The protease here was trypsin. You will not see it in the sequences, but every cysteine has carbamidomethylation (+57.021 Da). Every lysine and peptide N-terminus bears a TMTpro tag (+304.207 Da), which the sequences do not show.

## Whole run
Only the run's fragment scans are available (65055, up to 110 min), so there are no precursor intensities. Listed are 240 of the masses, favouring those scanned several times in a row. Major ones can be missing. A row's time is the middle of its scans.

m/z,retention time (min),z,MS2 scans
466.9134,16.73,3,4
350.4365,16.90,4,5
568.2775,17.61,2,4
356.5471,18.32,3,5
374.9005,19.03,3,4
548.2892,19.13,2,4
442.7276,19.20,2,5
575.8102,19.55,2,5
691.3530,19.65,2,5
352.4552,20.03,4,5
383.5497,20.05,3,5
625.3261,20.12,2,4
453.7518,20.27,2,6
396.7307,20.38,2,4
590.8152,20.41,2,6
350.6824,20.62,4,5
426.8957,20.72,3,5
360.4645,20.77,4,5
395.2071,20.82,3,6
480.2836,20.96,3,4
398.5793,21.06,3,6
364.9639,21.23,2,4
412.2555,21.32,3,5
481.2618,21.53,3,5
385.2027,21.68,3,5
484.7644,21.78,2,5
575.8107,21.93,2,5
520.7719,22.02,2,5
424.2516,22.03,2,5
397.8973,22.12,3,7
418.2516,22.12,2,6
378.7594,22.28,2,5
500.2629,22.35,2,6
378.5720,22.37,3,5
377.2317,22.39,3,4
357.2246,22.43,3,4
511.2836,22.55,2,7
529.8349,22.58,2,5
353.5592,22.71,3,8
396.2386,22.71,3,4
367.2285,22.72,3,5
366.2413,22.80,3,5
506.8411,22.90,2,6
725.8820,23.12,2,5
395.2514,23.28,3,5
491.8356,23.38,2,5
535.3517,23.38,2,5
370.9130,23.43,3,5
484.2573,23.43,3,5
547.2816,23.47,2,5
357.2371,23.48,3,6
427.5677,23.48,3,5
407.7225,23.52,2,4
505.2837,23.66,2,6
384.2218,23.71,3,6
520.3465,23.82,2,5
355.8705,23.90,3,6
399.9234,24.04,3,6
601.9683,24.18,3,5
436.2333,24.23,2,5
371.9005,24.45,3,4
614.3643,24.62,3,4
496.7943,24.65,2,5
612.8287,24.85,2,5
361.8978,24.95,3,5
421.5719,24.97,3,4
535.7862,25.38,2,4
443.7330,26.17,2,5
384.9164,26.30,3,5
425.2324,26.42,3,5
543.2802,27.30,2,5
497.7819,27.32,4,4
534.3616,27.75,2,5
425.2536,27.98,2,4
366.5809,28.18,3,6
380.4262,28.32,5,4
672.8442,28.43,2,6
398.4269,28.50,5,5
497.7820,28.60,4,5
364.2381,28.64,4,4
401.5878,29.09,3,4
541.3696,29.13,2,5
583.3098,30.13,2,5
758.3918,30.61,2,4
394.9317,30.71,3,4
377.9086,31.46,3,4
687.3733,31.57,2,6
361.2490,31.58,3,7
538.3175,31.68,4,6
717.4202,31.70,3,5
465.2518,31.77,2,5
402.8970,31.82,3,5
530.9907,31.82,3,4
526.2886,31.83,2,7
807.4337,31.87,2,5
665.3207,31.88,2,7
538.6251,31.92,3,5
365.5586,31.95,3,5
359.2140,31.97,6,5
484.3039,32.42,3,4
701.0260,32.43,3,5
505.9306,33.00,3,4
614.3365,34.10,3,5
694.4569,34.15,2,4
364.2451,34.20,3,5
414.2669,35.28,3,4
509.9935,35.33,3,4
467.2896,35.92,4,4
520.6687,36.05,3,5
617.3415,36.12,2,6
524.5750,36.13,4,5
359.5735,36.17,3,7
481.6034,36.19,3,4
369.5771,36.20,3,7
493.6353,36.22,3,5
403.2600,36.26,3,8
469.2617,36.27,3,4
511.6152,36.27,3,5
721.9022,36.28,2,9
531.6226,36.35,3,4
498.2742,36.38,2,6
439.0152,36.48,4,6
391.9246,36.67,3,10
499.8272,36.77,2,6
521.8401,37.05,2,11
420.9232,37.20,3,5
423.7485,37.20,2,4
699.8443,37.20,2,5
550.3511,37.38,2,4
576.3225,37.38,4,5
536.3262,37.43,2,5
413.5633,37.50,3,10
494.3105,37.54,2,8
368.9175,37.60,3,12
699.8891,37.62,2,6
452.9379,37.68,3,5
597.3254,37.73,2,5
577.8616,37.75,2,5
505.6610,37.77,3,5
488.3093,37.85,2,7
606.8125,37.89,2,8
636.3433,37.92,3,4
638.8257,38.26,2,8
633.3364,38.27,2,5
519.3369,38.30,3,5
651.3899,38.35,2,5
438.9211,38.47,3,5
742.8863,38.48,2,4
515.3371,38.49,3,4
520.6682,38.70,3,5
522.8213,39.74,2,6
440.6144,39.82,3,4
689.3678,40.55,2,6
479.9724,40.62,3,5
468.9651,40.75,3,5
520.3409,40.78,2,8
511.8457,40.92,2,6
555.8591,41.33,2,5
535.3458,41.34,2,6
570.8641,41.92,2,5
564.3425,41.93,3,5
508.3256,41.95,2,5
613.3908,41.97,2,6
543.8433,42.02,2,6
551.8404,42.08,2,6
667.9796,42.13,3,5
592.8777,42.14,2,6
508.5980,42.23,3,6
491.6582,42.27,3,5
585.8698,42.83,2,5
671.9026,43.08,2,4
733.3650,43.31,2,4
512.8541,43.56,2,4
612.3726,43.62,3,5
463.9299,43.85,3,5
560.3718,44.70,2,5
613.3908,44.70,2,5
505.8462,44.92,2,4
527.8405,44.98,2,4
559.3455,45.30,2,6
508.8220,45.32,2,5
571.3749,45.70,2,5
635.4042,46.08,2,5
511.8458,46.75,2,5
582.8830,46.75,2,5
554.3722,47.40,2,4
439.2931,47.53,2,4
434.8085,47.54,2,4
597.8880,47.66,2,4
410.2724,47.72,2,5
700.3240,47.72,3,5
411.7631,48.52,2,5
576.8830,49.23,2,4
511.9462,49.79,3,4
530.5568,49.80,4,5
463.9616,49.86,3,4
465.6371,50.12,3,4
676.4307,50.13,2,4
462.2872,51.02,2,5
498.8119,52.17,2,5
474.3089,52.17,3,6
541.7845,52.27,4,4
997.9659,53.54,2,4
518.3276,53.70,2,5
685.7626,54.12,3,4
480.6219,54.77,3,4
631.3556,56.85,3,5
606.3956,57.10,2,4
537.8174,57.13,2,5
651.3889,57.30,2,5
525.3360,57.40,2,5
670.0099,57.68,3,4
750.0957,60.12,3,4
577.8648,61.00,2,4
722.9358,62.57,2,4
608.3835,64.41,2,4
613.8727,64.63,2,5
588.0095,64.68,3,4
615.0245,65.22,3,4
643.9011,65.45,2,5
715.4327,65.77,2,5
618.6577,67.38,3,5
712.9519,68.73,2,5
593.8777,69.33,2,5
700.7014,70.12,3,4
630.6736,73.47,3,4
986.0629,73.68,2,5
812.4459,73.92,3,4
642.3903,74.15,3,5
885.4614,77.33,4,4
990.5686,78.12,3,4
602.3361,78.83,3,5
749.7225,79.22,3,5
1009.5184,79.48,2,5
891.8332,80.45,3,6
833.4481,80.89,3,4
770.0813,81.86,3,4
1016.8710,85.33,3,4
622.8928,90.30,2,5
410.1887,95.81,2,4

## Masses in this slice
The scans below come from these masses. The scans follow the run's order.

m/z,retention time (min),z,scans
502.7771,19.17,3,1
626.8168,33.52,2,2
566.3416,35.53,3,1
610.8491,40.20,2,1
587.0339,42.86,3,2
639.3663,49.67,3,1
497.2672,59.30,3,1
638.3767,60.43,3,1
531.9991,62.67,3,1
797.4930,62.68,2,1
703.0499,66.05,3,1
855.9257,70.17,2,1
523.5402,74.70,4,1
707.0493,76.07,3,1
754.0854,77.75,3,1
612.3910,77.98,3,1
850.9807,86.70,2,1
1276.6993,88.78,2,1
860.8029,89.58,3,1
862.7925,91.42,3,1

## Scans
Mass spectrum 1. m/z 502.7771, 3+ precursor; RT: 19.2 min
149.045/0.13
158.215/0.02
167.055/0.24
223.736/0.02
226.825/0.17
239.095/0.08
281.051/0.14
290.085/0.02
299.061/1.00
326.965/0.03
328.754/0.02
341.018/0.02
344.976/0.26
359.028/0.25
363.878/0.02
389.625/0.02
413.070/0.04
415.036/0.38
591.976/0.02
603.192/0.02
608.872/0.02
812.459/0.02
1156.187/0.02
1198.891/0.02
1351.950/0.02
Fragment matches: none made
Best candidate: unidentified

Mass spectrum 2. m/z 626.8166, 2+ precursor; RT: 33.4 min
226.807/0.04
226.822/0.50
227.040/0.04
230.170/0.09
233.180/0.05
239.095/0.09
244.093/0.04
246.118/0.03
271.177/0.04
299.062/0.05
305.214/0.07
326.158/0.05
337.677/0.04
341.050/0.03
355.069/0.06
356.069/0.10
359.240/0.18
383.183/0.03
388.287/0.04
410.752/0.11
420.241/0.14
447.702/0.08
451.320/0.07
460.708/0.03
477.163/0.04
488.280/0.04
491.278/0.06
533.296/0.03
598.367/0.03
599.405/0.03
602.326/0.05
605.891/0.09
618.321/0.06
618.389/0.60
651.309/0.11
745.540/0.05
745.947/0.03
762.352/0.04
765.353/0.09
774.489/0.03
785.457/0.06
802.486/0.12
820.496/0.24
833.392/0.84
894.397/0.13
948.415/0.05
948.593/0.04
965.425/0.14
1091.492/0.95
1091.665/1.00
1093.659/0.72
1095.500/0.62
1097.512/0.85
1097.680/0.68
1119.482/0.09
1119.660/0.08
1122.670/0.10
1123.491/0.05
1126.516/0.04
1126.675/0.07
Fragment matches: 359.240: y3, 488.280: y4, 602.326: y5, 762.352: y6, 833.392: y7, 420.241: b1, 491.278: b2, 651.309: b3, 765.353: b4, 894.397: b5, 965.425: b6, 271.177: y2-NH3, 948.415: b6-NH3, 305.214: cleaved tag
Best candidate: DACNEALR
Confidence in the match: 99%

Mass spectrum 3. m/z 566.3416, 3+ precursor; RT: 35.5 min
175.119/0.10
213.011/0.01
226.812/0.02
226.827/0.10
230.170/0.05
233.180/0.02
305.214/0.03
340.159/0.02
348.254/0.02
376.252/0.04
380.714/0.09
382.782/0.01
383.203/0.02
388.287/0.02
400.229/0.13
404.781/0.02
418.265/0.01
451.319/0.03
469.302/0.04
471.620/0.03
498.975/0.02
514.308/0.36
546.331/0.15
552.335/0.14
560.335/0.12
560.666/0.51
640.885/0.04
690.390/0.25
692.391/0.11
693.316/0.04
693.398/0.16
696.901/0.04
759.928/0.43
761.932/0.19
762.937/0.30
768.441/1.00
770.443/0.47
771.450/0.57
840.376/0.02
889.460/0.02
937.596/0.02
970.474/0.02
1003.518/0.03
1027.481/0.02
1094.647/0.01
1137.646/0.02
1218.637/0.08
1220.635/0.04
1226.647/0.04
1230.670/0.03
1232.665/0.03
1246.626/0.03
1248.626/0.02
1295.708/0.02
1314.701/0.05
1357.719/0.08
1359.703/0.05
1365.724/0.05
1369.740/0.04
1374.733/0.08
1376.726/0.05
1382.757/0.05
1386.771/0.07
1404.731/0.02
Fragment matches: 175.119: y1, 400.229: y3, 380.714: y6^2, 889.460: y7, 376.252: b1, 404.781: b2^2, 937.596: b3, 469.302: b3^2, 383.203: y3-NH3, 640.885: b6-NH3^2, 348.254: a1, 560.335: prec-H2O^3, 560.666: prec-NH3^3, 305.214: cleaved tag
Best candidate: AKEFGRPQR
Confidence in the match: 98%

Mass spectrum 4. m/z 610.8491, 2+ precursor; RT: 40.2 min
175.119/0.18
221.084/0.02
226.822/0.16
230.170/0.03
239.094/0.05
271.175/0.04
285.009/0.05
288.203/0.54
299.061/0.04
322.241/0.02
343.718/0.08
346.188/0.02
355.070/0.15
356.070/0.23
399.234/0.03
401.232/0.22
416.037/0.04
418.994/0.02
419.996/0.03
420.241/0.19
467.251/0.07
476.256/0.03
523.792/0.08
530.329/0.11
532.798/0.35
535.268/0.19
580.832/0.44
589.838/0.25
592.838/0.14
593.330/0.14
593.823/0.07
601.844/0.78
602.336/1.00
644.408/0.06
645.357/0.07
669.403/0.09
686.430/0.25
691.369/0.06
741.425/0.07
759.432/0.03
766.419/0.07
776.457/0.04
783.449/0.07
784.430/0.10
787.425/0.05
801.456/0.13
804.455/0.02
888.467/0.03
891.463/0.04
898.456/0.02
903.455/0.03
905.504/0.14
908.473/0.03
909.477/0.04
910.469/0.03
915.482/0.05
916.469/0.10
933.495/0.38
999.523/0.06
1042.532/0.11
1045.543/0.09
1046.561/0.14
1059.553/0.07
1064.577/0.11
Fragment matches: 175.119: y1, 288.203: y2, 530.329: y4, 686.430: y5, 343.718: y5^2, 801.456: y6, 401.232: y6^2, 420.241: b1, 535.268: b2, 691.369: b3, 804.455: b4, 933.495: b5, 467.251: b5^2, 523.792: b6^2, 271.175: y2-NH3, 399.234: y3-H2O, 669.403: y5-NH3, 783.449: y6-H2O, 784.430: y6-NH3, 787.425: b4-NH3, 915.482: b5-H2O, 916.469: b5-NH3, 776.457: a4, 905.504: a5, 601.844: prec-H2O^2, 602.336: prec-NH3^2
Best candidate: DDRIEIR
Confidence in the match: 99%

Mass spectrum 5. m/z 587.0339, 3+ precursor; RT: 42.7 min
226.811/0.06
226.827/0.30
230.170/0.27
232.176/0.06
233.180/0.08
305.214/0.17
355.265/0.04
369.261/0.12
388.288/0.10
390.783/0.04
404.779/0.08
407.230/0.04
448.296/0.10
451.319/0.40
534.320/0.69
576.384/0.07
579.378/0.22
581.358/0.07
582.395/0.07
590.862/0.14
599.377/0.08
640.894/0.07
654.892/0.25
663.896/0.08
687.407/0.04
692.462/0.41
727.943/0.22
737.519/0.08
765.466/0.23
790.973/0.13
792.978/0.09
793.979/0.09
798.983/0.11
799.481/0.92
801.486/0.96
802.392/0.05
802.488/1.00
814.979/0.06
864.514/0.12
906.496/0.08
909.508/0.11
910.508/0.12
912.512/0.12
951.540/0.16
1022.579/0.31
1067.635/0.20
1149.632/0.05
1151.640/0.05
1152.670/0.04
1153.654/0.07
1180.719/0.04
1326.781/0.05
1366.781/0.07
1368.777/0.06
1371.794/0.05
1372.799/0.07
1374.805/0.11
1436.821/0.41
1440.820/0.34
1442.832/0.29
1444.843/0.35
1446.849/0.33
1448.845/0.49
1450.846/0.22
Fragment matches: 451.319: y1, 579.378: y2, 692.462: y3, 864.514: y5, 951.540: y6, 1022.579: y7, 737.519: b1, 369.261: b1^2, 404.779: b2^2, 448.296: b3^2, 1067.635: b5, 534.320: b5^2, 1180.719: b6, 590.862: b6^2, 654.892: b7^2, 581.358: prec-NH3^3, 305.214: cleaved tag
Best candidate: KASGDLQK
Confidence in the match: 99%

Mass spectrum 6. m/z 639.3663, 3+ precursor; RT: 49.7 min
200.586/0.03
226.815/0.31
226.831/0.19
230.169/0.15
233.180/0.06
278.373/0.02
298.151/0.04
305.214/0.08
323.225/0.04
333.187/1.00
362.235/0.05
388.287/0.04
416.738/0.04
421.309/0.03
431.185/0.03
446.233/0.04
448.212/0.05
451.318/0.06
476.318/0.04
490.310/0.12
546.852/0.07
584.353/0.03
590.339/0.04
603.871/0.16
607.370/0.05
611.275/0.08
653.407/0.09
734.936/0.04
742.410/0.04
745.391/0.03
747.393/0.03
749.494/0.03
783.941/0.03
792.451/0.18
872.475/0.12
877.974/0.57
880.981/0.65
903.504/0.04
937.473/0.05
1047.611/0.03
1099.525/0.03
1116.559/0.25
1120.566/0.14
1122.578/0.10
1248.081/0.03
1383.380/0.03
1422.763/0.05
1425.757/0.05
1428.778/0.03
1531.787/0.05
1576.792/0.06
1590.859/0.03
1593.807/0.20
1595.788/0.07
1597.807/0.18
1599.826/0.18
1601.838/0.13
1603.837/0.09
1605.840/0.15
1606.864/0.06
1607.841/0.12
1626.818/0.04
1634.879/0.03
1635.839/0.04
Fragment matches: 333.187: y3, 448.212: y4, 611.275: y5, 937.473: y8, 742.410: y10^2, 362.235: b1, 490.310: b4^2, 546.852: b5^2, 603.871: b6^2, 653.407: b7^2, 734.936: b8^2, 792.451: b9^2, 431.185: y4-NH3, 783.941: b9-NH3^2, 305.214: cleaved tag
Best candidate: GANKLNVYDGTR
Confidence in the match: 99%

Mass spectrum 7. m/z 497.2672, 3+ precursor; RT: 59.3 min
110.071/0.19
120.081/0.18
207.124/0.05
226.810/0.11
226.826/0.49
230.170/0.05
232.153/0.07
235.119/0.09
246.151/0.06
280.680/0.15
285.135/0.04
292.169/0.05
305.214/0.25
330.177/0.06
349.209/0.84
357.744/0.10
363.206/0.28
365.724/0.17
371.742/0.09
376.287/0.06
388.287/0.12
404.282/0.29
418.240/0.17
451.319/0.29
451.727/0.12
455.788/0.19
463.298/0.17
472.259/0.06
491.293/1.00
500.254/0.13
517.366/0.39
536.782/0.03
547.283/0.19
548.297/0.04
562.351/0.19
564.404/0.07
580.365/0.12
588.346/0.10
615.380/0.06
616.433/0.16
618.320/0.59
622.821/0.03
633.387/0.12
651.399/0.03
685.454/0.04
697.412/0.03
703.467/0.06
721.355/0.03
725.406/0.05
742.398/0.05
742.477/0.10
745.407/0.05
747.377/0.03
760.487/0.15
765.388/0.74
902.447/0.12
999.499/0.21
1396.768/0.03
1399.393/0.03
Fragment matches: 418.240: y4, 547.283: y5, 618.320: y6, 765.388: y7, 902.447: y8, 451.727: y8^2, 999.499: y9, 500.254: y9^2, 491.293: b1, 588.346: b2, 725.406: b3, 363.206: b3^2, 472.259: b5^2, 536.782: b6^2, 622.821: b8^2, 330.177: y3-NH3, 747.377: y7-H2O, 463.298: a1, 697.412: a3, 207.124: int(PH-CO), 235.119: int(PH), 285.135: int(HF), 110.071: imm(H), 120.081: imm(F), 305.214: cleaved tag
Best candidate: WPHFAEATAR
Confidence in the match: 99%

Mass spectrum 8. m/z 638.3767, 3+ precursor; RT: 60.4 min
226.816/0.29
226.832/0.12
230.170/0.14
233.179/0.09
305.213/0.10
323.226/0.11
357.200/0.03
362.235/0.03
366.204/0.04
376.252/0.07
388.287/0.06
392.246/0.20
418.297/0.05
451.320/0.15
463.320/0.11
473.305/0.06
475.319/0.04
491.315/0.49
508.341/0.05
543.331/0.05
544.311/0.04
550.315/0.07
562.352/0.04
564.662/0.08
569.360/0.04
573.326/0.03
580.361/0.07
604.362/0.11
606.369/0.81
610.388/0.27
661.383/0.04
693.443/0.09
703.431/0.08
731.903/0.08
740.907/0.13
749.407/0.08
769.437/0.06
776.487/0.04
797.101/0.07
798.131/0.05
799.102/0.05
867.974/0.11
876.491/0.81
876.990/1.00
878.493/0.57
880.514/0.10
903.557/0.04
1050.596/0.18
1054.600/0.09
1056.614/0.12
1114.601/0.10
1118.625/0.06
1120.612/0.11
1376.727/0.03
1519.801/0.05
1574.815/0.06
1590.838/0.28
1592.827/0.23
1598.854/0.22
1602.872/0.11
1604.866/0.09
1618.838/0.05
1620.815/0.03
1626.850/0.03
Fragment matches: 451.320: y1, 580.361: y2, 693.443: y3, 769.437: y11^2, 376.252: b1, 749.407: b5, 731.903: b11^2, 562.352: y2-H2O, 903.557: y5-NH3, 305.213: cleaved tag
Best candidate: AGQTSMIARLEK
Confidence in the match: 90%

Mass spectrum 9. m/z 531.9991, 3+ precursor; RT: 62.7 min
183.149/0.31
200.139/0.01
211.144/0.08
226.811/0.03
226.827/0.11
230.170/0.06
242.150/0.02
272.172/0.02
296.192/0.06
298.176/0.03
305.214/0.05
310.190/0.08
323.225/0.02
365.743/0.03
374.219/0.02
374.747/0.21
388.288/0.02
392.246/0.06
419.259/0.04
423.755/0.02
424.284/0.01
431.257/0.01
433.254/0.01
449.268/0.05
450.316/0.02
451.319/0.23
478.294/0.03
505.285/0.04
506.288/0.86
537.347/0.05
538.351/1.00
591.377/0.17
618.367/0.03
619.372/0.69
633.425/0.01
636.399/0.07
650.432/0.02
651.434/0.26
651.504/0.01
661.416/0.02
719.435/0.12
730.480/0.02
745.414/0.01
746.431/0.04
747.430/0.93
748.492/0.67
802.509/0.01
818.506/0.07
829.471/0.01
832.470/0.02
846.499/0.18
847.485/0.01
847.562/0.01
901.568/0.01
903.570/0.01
Fragment matches: 451.319: y1, 538.351: y2, 651.434: y3, 748.492: y4, 374.747: y4^2, 847.562: y5, 424.284: y5^2, 392.246: b1, 449.268: b2, 506.288: b3, 619.372: b4, 747.430: b5, 846.499: b6, 633.425: y3-H2O, 730.480: y4-H2O, 365.743: y4-H2O^2, 431.257: b2-H2O, 829.471: b6-NH3, 478.294: a3, 591.377: a4, 719.435: a5, 818.506: a6, 183.149: int(PI-CO), 211.144: int(PI), 242.150: int(IQ), 298.176: int(PIS), 305.214: cleaved tag
Best candidate: SGGIQVPISK
Confidence in the match: 99%

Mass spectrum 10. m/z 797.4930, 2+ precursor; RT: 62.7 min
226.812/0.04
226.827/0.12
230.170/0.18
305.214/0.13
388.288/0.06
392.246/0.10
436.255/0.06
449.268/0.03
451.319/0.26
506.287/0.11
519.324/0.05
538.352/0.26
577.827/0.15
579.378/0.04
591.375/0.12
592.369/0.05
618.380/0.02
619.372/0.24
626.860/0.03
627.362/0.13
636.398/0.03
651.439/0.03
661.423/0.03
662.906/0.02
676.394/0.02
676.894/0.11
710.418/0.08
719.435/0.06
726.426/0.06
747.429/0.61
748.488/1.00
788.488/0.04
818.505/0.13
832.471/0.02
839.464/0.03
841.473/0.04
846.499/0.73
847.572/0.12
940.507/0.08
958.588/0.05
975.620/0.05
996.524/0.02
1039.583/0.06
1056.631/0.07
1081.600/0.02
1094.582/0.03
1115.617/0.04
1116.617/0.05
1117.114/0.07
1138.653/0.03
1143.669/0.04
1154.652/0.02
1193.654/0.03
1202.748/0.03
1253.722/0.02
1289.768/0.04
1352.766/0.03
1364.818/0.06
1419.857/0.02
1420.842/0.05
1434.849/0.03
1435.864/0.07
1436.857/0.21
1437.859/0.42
Same neutral mass as scan 9, at another charge and at about the same time. The peaks in common include that scan's b3, b4, b5, b6, y1, y2, y3 and y4.
Fragment matches: 451.319: y1, 538.352: y2, 651.439: y3, 748.488: y4, 975.620: y6, 1202.748: y9, 392.246: b1, 449.268: b2, 506.287: b3, 619.372: b4, 747.429: b5, 846.499: b6, 1056.631: b8, 1143.669: b9, 958.588: y6-NH3, 591.375: a4, 719.435: a5, 818.505: a6, 788.488: prec-H2O^2, 305.214: cleaved tag
Best candidate: SGGIQVPISK
Confidence in the match: 99%
Probably co-isolated: MGNKDVVVTEMQK (3+, m/z 797.79): 579.378: y2, 710.418: y3, 839.464: y4, 940.507: y5, 1039.583: y6, 1138.653: y7, 1154.652: b5, 1253.722: b6

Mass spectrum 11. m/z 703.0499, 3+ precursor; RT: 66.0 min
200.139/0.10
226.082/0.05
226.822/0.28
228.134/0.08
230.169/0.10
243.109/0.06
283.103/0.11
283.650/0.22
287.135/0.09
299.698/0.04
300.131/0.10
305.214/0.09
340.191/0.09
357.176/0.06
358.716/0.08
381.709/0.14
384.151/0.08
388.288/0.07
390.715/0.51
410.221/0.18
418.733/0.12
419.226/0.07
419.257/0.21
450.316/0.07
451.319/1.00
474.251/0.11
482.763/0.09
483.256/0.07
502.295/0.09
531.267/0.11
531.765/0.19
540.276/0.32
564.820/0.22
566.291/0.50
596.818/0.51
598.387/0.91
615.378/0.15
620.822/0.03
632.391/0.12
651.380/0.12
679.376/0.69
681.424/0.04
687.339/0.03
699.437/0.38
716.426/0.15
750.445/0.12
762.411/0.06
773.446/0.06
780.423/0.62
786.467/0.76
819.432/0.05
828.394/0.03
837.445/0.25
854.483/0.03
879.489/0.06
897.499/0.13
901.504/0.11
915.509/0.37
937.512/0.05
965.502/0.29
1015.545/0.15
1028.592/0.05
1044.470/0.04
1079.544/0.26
Fragment matches: 451.319: y1, 598.387: y2, 299.698: y2^2, 699.437: y3, 786.467: y4, 915.509: y5, 1028.592: y6, 419.257: b1, 566.291: b2, 679.376: b3, 780.423: b4, 837.445: b5, 965.502: b6, 1079.544: b7, 681.424: y3-H2O, 897.499: y5-H2O, 502.295: b2-CH4SO, 615.378: b3-CH4SO, 716.426: b4-CH4SO, 762.411: b4-H2O, 773.446: b5-CH4SO, 819.432: b5-H2O, 901.504: b6-CH4SO, 1015.545: b7-CH4SO, 651.380: a3, 937.512: a6, 200.139: int(NL-CO), 228.134: int(NL), 243.109: int(QN), 287.135: int(TGQ), 300.131: int(GQN), 357.176: int(NLE), 305.214: cleaved tag
Best candidate: NM(ox)LTGQNLESTFK
Confidence in the match: 99%

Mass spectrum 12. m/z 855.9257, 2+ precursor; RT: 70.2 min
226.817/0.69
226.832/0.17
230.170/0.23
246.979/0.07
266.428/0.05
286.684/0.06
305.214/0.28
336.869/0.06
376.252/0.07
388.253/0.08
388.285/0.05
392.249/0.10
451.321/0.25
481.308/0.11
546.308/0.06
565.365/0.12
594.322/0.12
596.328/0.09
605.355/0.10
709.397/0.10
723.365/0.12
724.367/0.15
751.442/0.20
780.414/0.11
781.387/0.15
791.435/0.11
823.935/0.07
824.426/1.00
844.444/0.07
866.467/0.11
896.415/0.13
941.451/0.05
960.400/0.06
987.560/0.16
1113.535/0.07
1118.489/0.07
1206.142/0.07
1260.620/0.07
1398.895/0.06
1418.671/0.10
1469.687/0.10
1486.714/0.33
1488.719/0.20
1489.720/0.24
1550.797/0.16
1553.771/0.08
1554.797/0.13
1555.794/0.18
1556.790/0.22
Fragment matches: 451.321: y1, 565.365: y2, 751.442: y3, 866.467: y4, 960.400: b5, 781.387: b4-CH4SO, 896.415: b5-CH4SO, 305.214: cleaved tag
Best candidate: M(ox)FMDDWNK
Confidence in the match: 50%
Also possible: MFM(ox)DDWNK - 35%

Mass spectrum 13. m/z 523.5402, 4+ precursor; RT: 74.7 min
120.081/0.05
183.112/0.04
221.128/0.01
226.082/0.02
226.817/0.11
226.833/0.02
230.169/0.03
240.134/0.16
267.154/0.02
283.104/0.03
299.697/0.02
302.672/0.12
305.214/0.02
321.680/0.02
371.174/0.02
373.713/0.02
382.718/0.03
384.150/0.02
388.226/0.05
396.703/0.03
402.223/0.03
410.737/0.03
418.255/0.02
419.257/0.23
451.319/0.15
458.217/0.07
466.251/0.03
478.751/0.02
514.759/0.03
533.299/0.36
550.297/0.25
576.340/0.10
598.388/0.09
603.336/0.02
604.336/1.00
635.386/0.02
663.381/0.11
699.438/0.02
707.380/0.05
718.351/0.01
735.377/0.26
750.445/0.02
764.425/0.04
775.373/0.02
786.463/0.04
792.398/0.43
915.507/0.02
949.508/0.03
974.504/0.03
Relative to scan 11, the neutral mass is about 16.00 Da lighter. Recurring here: scan 11's b1, y1, y2, y2^2, y3, y4 and y5. Moved by the same mass: that scan's b2 to 550.297, b3 to 663.381, b4 to 764.425, b6 to 949.508.
Fragment matches: 451.319: y1, 598.388: y2, 299.697: y2^2, 699.438: y3, 786.463: y4, 915.507: y5, 419.257: b1, 550.297: b2, 663.381: b3, 764.425: b4, 949.508: b6, 635.386: a3, 120.081: imm(F), 305.214: cleaved tag
Best candidate: NMLTGQNLESTFK
Confidence in the match: 99%

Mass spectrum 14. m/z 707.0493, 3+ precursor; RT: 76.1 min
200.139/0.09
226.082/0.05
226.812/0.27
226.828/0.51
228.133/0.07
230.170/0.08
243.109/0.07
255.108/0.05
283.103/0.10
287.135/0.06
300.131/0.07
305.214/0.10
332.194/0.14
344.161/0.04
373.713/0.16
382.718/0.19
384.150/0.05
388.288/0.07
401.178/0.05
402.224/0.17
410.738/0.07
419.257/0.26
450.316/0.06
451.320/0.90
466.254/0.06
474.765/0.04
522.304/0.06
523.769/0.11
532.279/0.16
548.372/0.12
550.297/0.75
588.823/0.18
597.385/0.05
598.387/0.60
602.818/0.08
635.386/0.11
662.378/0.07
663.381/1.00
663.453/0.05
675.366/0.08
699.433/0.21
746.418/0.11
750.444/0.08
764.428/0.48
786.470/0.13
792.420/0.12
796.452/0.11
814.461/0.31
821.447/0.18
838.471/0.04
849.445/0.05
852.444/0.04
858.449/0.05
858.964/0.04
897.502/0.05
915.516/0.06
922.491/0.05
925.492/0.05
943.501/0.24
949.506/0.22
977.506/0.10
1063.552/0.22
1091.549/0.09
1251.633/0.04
Relative to scan 13, this peptide measures about 27.99 Da heavier. Shared peaks include scan 13's b1, b2, b3, b4, b6, y1, y2 and y3. Shifted by that mass: scan 13's y4 to 814.461, y5 to 943.501.
Fragment matches: 451.320: y1, 598.387: y2, 699.433: y3, 814.461: y4, 943.501: y5, 419.257: b1, 550.297: b2, 663.381: b3, 764.428: b4, 821.447: b5, 949.506: b6, 1063.552: b7, 796.452: y4-H2O, 925.492: y5-H2O, 746.418: b4-H2O, 522.304: a2, 635.386: a3, 200.139: int(NL-CO), 228.133: int(NL), 243.109: int(QN), 287.135: int(TGQ), 300.131: int(GQN), 401.178: int(TGQN), 305.214: cleaved tag
Best candidate: NMLTGQNLES(fo)TFK
Confidence in the match: 90%

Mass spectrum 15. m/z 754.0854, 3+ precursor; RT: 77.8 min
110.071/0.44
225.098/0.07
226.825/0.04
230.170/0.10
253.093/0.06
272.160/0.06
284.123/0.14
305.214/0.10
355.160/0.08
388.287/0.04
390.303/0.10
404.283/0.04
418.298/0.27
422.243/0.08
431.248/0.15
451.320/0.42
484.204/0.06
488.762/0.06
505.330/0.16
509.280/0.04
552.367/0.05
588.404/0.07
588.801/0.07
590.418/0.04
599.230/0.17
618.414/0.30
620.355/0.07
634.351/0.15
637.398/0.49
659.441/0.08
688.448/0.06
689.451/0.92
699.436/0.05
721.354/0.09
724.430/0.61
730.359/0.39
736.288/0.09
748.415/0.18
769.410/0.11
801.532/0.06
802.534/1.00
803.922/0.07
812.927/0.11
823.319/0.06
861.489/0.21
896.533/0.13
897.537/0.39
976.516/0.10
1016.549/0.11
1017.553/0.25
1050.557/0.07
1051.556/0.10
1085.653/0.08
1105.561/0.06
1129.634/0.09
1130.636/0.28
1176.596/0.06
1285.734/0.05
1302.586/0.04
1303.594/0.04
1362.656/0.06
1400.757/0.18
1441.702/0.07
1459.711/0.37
Fragment matches: none made
Best candidate: not identified

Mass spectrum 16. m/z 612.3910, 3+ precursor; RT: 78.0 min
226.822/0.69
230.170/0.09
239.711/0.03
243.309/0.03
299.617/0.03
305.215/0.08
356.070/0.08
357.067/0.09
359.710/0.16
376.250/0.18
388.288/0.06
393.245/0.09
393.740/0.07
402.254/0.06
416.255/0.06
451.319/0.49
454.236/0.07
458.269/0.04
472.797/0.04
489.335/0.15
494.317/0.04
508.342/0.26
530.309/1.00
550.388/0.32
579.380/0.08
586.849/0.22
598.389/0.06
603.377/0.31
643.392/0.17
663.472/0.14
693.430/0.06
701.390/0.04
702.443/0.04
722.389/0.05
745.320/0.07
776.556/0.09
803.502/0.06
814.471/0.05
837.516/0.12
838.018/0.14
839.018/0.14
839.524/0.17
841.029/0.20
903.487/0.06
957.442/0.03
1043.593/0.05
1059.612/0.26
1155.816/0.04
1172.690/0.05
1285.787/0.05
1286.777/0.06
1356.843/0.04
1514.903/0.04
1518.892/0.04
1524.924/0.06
Fragment matches: 451.319: y1, 550.388: y2, 663.472: y3, 776.556: y4, 359.710: b3^2, 416.255: b4^2, 472.797: b5^2, 1059.612: b6, 530.309: b6^2, 1172.690: b7, 586.849: b7^2, 1285.787: b8, 643.392: b8^2, 1356.843: y9-H2O, 701.390: b3-NH3, 814.471: b4-NH3, 305.215: cleaved tag
Best candidate: RQEIIDILVK
Confidence in the match: 99%

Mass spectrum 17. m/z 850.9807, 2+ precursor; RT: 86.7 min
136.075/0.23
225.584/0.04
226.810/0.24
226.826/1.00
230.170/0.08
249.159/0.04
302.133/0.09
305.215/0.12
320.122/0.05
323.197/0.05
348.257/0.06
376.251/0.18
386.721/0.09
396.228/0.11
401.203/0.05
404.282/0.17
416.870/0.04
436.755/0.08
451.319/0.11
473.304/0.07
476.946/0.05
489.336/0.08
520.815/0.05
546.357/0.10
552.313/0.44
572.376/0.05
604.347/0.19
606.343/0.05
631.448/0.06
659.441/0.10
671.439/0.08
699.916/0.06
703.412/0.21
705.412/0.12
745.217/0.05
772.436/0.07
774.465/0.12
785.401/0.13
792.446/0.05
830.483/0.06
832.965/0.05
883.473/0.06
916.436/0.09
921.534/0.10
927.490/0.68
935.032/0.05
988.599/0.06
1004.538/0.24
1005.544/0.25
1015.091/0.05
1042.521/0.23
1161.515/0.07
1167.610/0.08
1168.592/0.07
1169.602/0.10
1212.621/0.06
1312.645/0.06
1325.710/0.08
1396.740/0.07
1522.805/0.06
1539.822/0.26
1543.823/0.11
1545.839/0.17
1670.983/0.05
Fragment matches: 552.313: y4, 927.490: y7, 1042.521: y8, 1212.621: y10, 1325.710: y11, 376.251: b1, 489.336: b2, 546.357: b3, 659.441: b4, 774.465: b5, 921.534: b6, 1396.740: b10-NH3, 348.257: a1, 631.448: a4, 136.075: imm(Y), 305.215: cleaved tag
Best candidate: AIGIN(deam)FIDTYIR
Confidence in the match: 99%

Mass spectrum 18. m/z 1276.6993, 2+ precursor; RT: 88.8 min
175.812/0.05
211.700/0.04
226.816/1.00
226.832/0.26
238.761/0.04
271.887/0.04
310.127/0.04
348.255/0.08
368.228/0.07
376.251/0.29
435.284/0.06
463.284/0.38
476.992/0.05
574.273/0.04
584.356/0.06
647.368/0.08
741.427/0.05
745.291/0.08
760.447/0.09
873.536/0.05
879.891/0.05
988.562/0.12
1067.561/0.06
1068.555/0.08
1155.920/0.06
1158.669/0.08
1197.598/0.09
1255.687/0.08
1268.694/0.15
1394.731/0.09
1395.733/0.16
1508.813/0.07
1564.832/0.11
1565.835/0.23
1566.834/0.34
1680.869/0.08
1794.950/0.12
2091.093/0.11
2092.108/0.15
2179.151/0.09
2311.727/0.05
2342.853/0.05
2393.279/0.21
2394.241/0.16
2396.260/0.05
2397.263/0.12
Fragment matches: 741.427: y7, 1067.561: y9, 1394.731: y12, 1564.832: y14, 376.251: b1, 463.284: b2, 647.368: b4, 760.447: b5, 873.536: b6, 988.562: b7, 1158.669: b9, 368.228: y3-NH3, 348.255: a1, 435.284: a2
Best candidate: ASPSLLDGIVVEYYGTPTPLR
Confidence in the match: 90%

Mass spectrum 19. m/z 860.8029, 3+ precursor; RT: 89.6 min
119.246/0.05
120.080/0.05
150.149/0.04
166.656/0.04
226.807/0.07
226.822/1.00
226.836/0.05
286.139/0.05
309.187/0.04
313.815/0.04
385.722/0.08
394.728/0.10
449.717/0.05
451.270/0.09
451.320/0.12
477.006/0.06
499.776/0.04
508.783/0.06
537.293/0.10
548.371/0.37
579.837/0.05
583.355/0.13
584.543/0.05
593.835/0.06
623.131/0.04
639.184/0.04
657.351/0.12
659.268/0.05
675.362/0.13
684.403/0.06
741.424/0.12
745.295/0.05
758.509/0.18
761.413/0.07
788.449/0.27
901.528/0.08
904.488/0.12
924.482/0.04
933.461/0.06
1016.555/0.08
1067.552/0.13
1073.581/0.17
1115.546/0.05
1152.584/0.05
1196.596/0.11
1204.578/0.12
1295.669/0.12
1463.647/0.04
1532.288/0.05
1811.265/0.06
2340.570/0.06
Fragment matches: 583.355: y5, 684.403: y6, 741.424: y7, 904.488: y8, 1067.552: y9, 1196.596: y10, 1295.669: y11, 675.362: b4, 788.449: b5, 901.528: b6, 1016.555: b7, 1073.581: b8, 657.351: b4-H2O, 286.139: int(LDG)
Best candidate: AS(fo)PSLLDGIVVEYYGTPTPLR
Confidence in the match: 45%
Also possible: ASPS(fo)LLDGIVVEYYGTPTPLR - 45%

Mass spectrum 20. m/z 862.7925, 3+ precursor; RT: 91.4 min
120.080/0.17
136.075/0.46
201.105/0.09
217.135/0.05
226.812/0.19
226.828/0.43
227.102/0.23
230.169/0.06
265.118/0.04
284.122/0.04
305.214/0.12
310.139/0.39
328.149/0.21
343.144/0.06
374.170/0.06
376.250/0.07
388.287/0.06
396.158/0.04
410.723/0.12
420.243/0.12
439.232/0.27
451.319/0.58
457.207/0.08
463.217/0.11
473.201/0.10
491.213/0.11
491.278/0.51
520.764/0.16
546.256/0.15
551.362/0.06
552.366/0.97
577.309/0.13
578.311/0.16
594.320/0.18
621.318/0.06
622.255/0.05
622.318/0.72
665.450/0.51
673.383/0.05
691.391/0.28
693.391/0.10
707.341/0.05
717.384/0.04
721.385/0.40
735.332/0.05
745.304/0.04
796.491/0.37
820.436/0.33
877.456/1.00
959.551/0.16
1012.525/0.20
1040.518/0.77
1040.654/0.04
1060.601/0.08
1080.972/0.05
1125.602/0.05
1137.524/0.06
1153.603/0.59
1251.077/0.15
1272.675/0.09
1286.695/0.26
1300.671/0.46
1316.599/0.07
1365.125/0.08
Fragment matches: 451.319: y1, 552.366: y2, 665.450: y3, 796.491: y4, 959.551: y5, 1060.601: y6, 1286.695: y8, 717.384: y9^2, 376.250: b1, 491.278: b2, 578.311: b3, 691.391: b4, 820.436: b5, 877.456: b6, 1040.518: b7, 1153.603: b8, 1300.671: b9, 673.383: b4-H2O, 1012.525: a7, 1125.602: a8, 1272.675: a9, 227.102: int(PE), 265.118: int(TY), 310.139: int(PET-H2O), 328.149: int(PET), 374.170: int(FPE), 396.158: int(TYM), 463.217: int(LEGY), 491.213: int(PETY), 622.255: int(PETYM), 735.332: int(PETYML), 120.080: imm(F), 136.075: imm(Y), 305.214: cleaved tag
Best candidate: ADSLEGYLFPETYMLTK
Confidence in the match: 99%

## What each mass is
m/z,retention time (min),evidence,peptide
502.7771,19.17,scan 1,unknown
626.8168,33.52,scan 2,DACNEALR
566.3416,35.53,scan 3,AKEFGRPQR
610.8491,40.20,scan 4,DDRIEIR
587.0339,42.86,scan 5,KASGDLQK
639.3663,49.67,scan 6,GANKLNVYDGTR
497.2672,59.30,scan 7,WPHFAEATAR
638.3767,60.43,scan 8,AGQTSMIARLEK
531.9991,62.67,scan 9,SGGIQVPISK
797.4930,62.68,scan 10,SGGIQVPISK
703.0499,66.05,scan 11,NM(ox)LTGQNLESTFK
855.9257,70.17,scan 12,M(ox)FMDDWNK (site uncertain)
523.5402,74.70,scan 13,NMLTGQNLESTFK
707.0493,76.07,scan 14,NMLTGQNLES(fo)TFK
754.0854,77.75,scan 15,unknown
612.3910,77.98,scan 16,RQEIIDILVK
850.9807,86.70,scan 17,AIGIN(deam)FIDTYIR
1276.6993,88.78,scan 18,ASPSLLDGIVVEYYGTPTPLR
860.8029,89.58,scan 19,AS(fo)PSLLDGIVVEYYGTPTPLR (site uncertain)
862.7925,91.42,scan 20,ADSLEGYLFPETYMLTK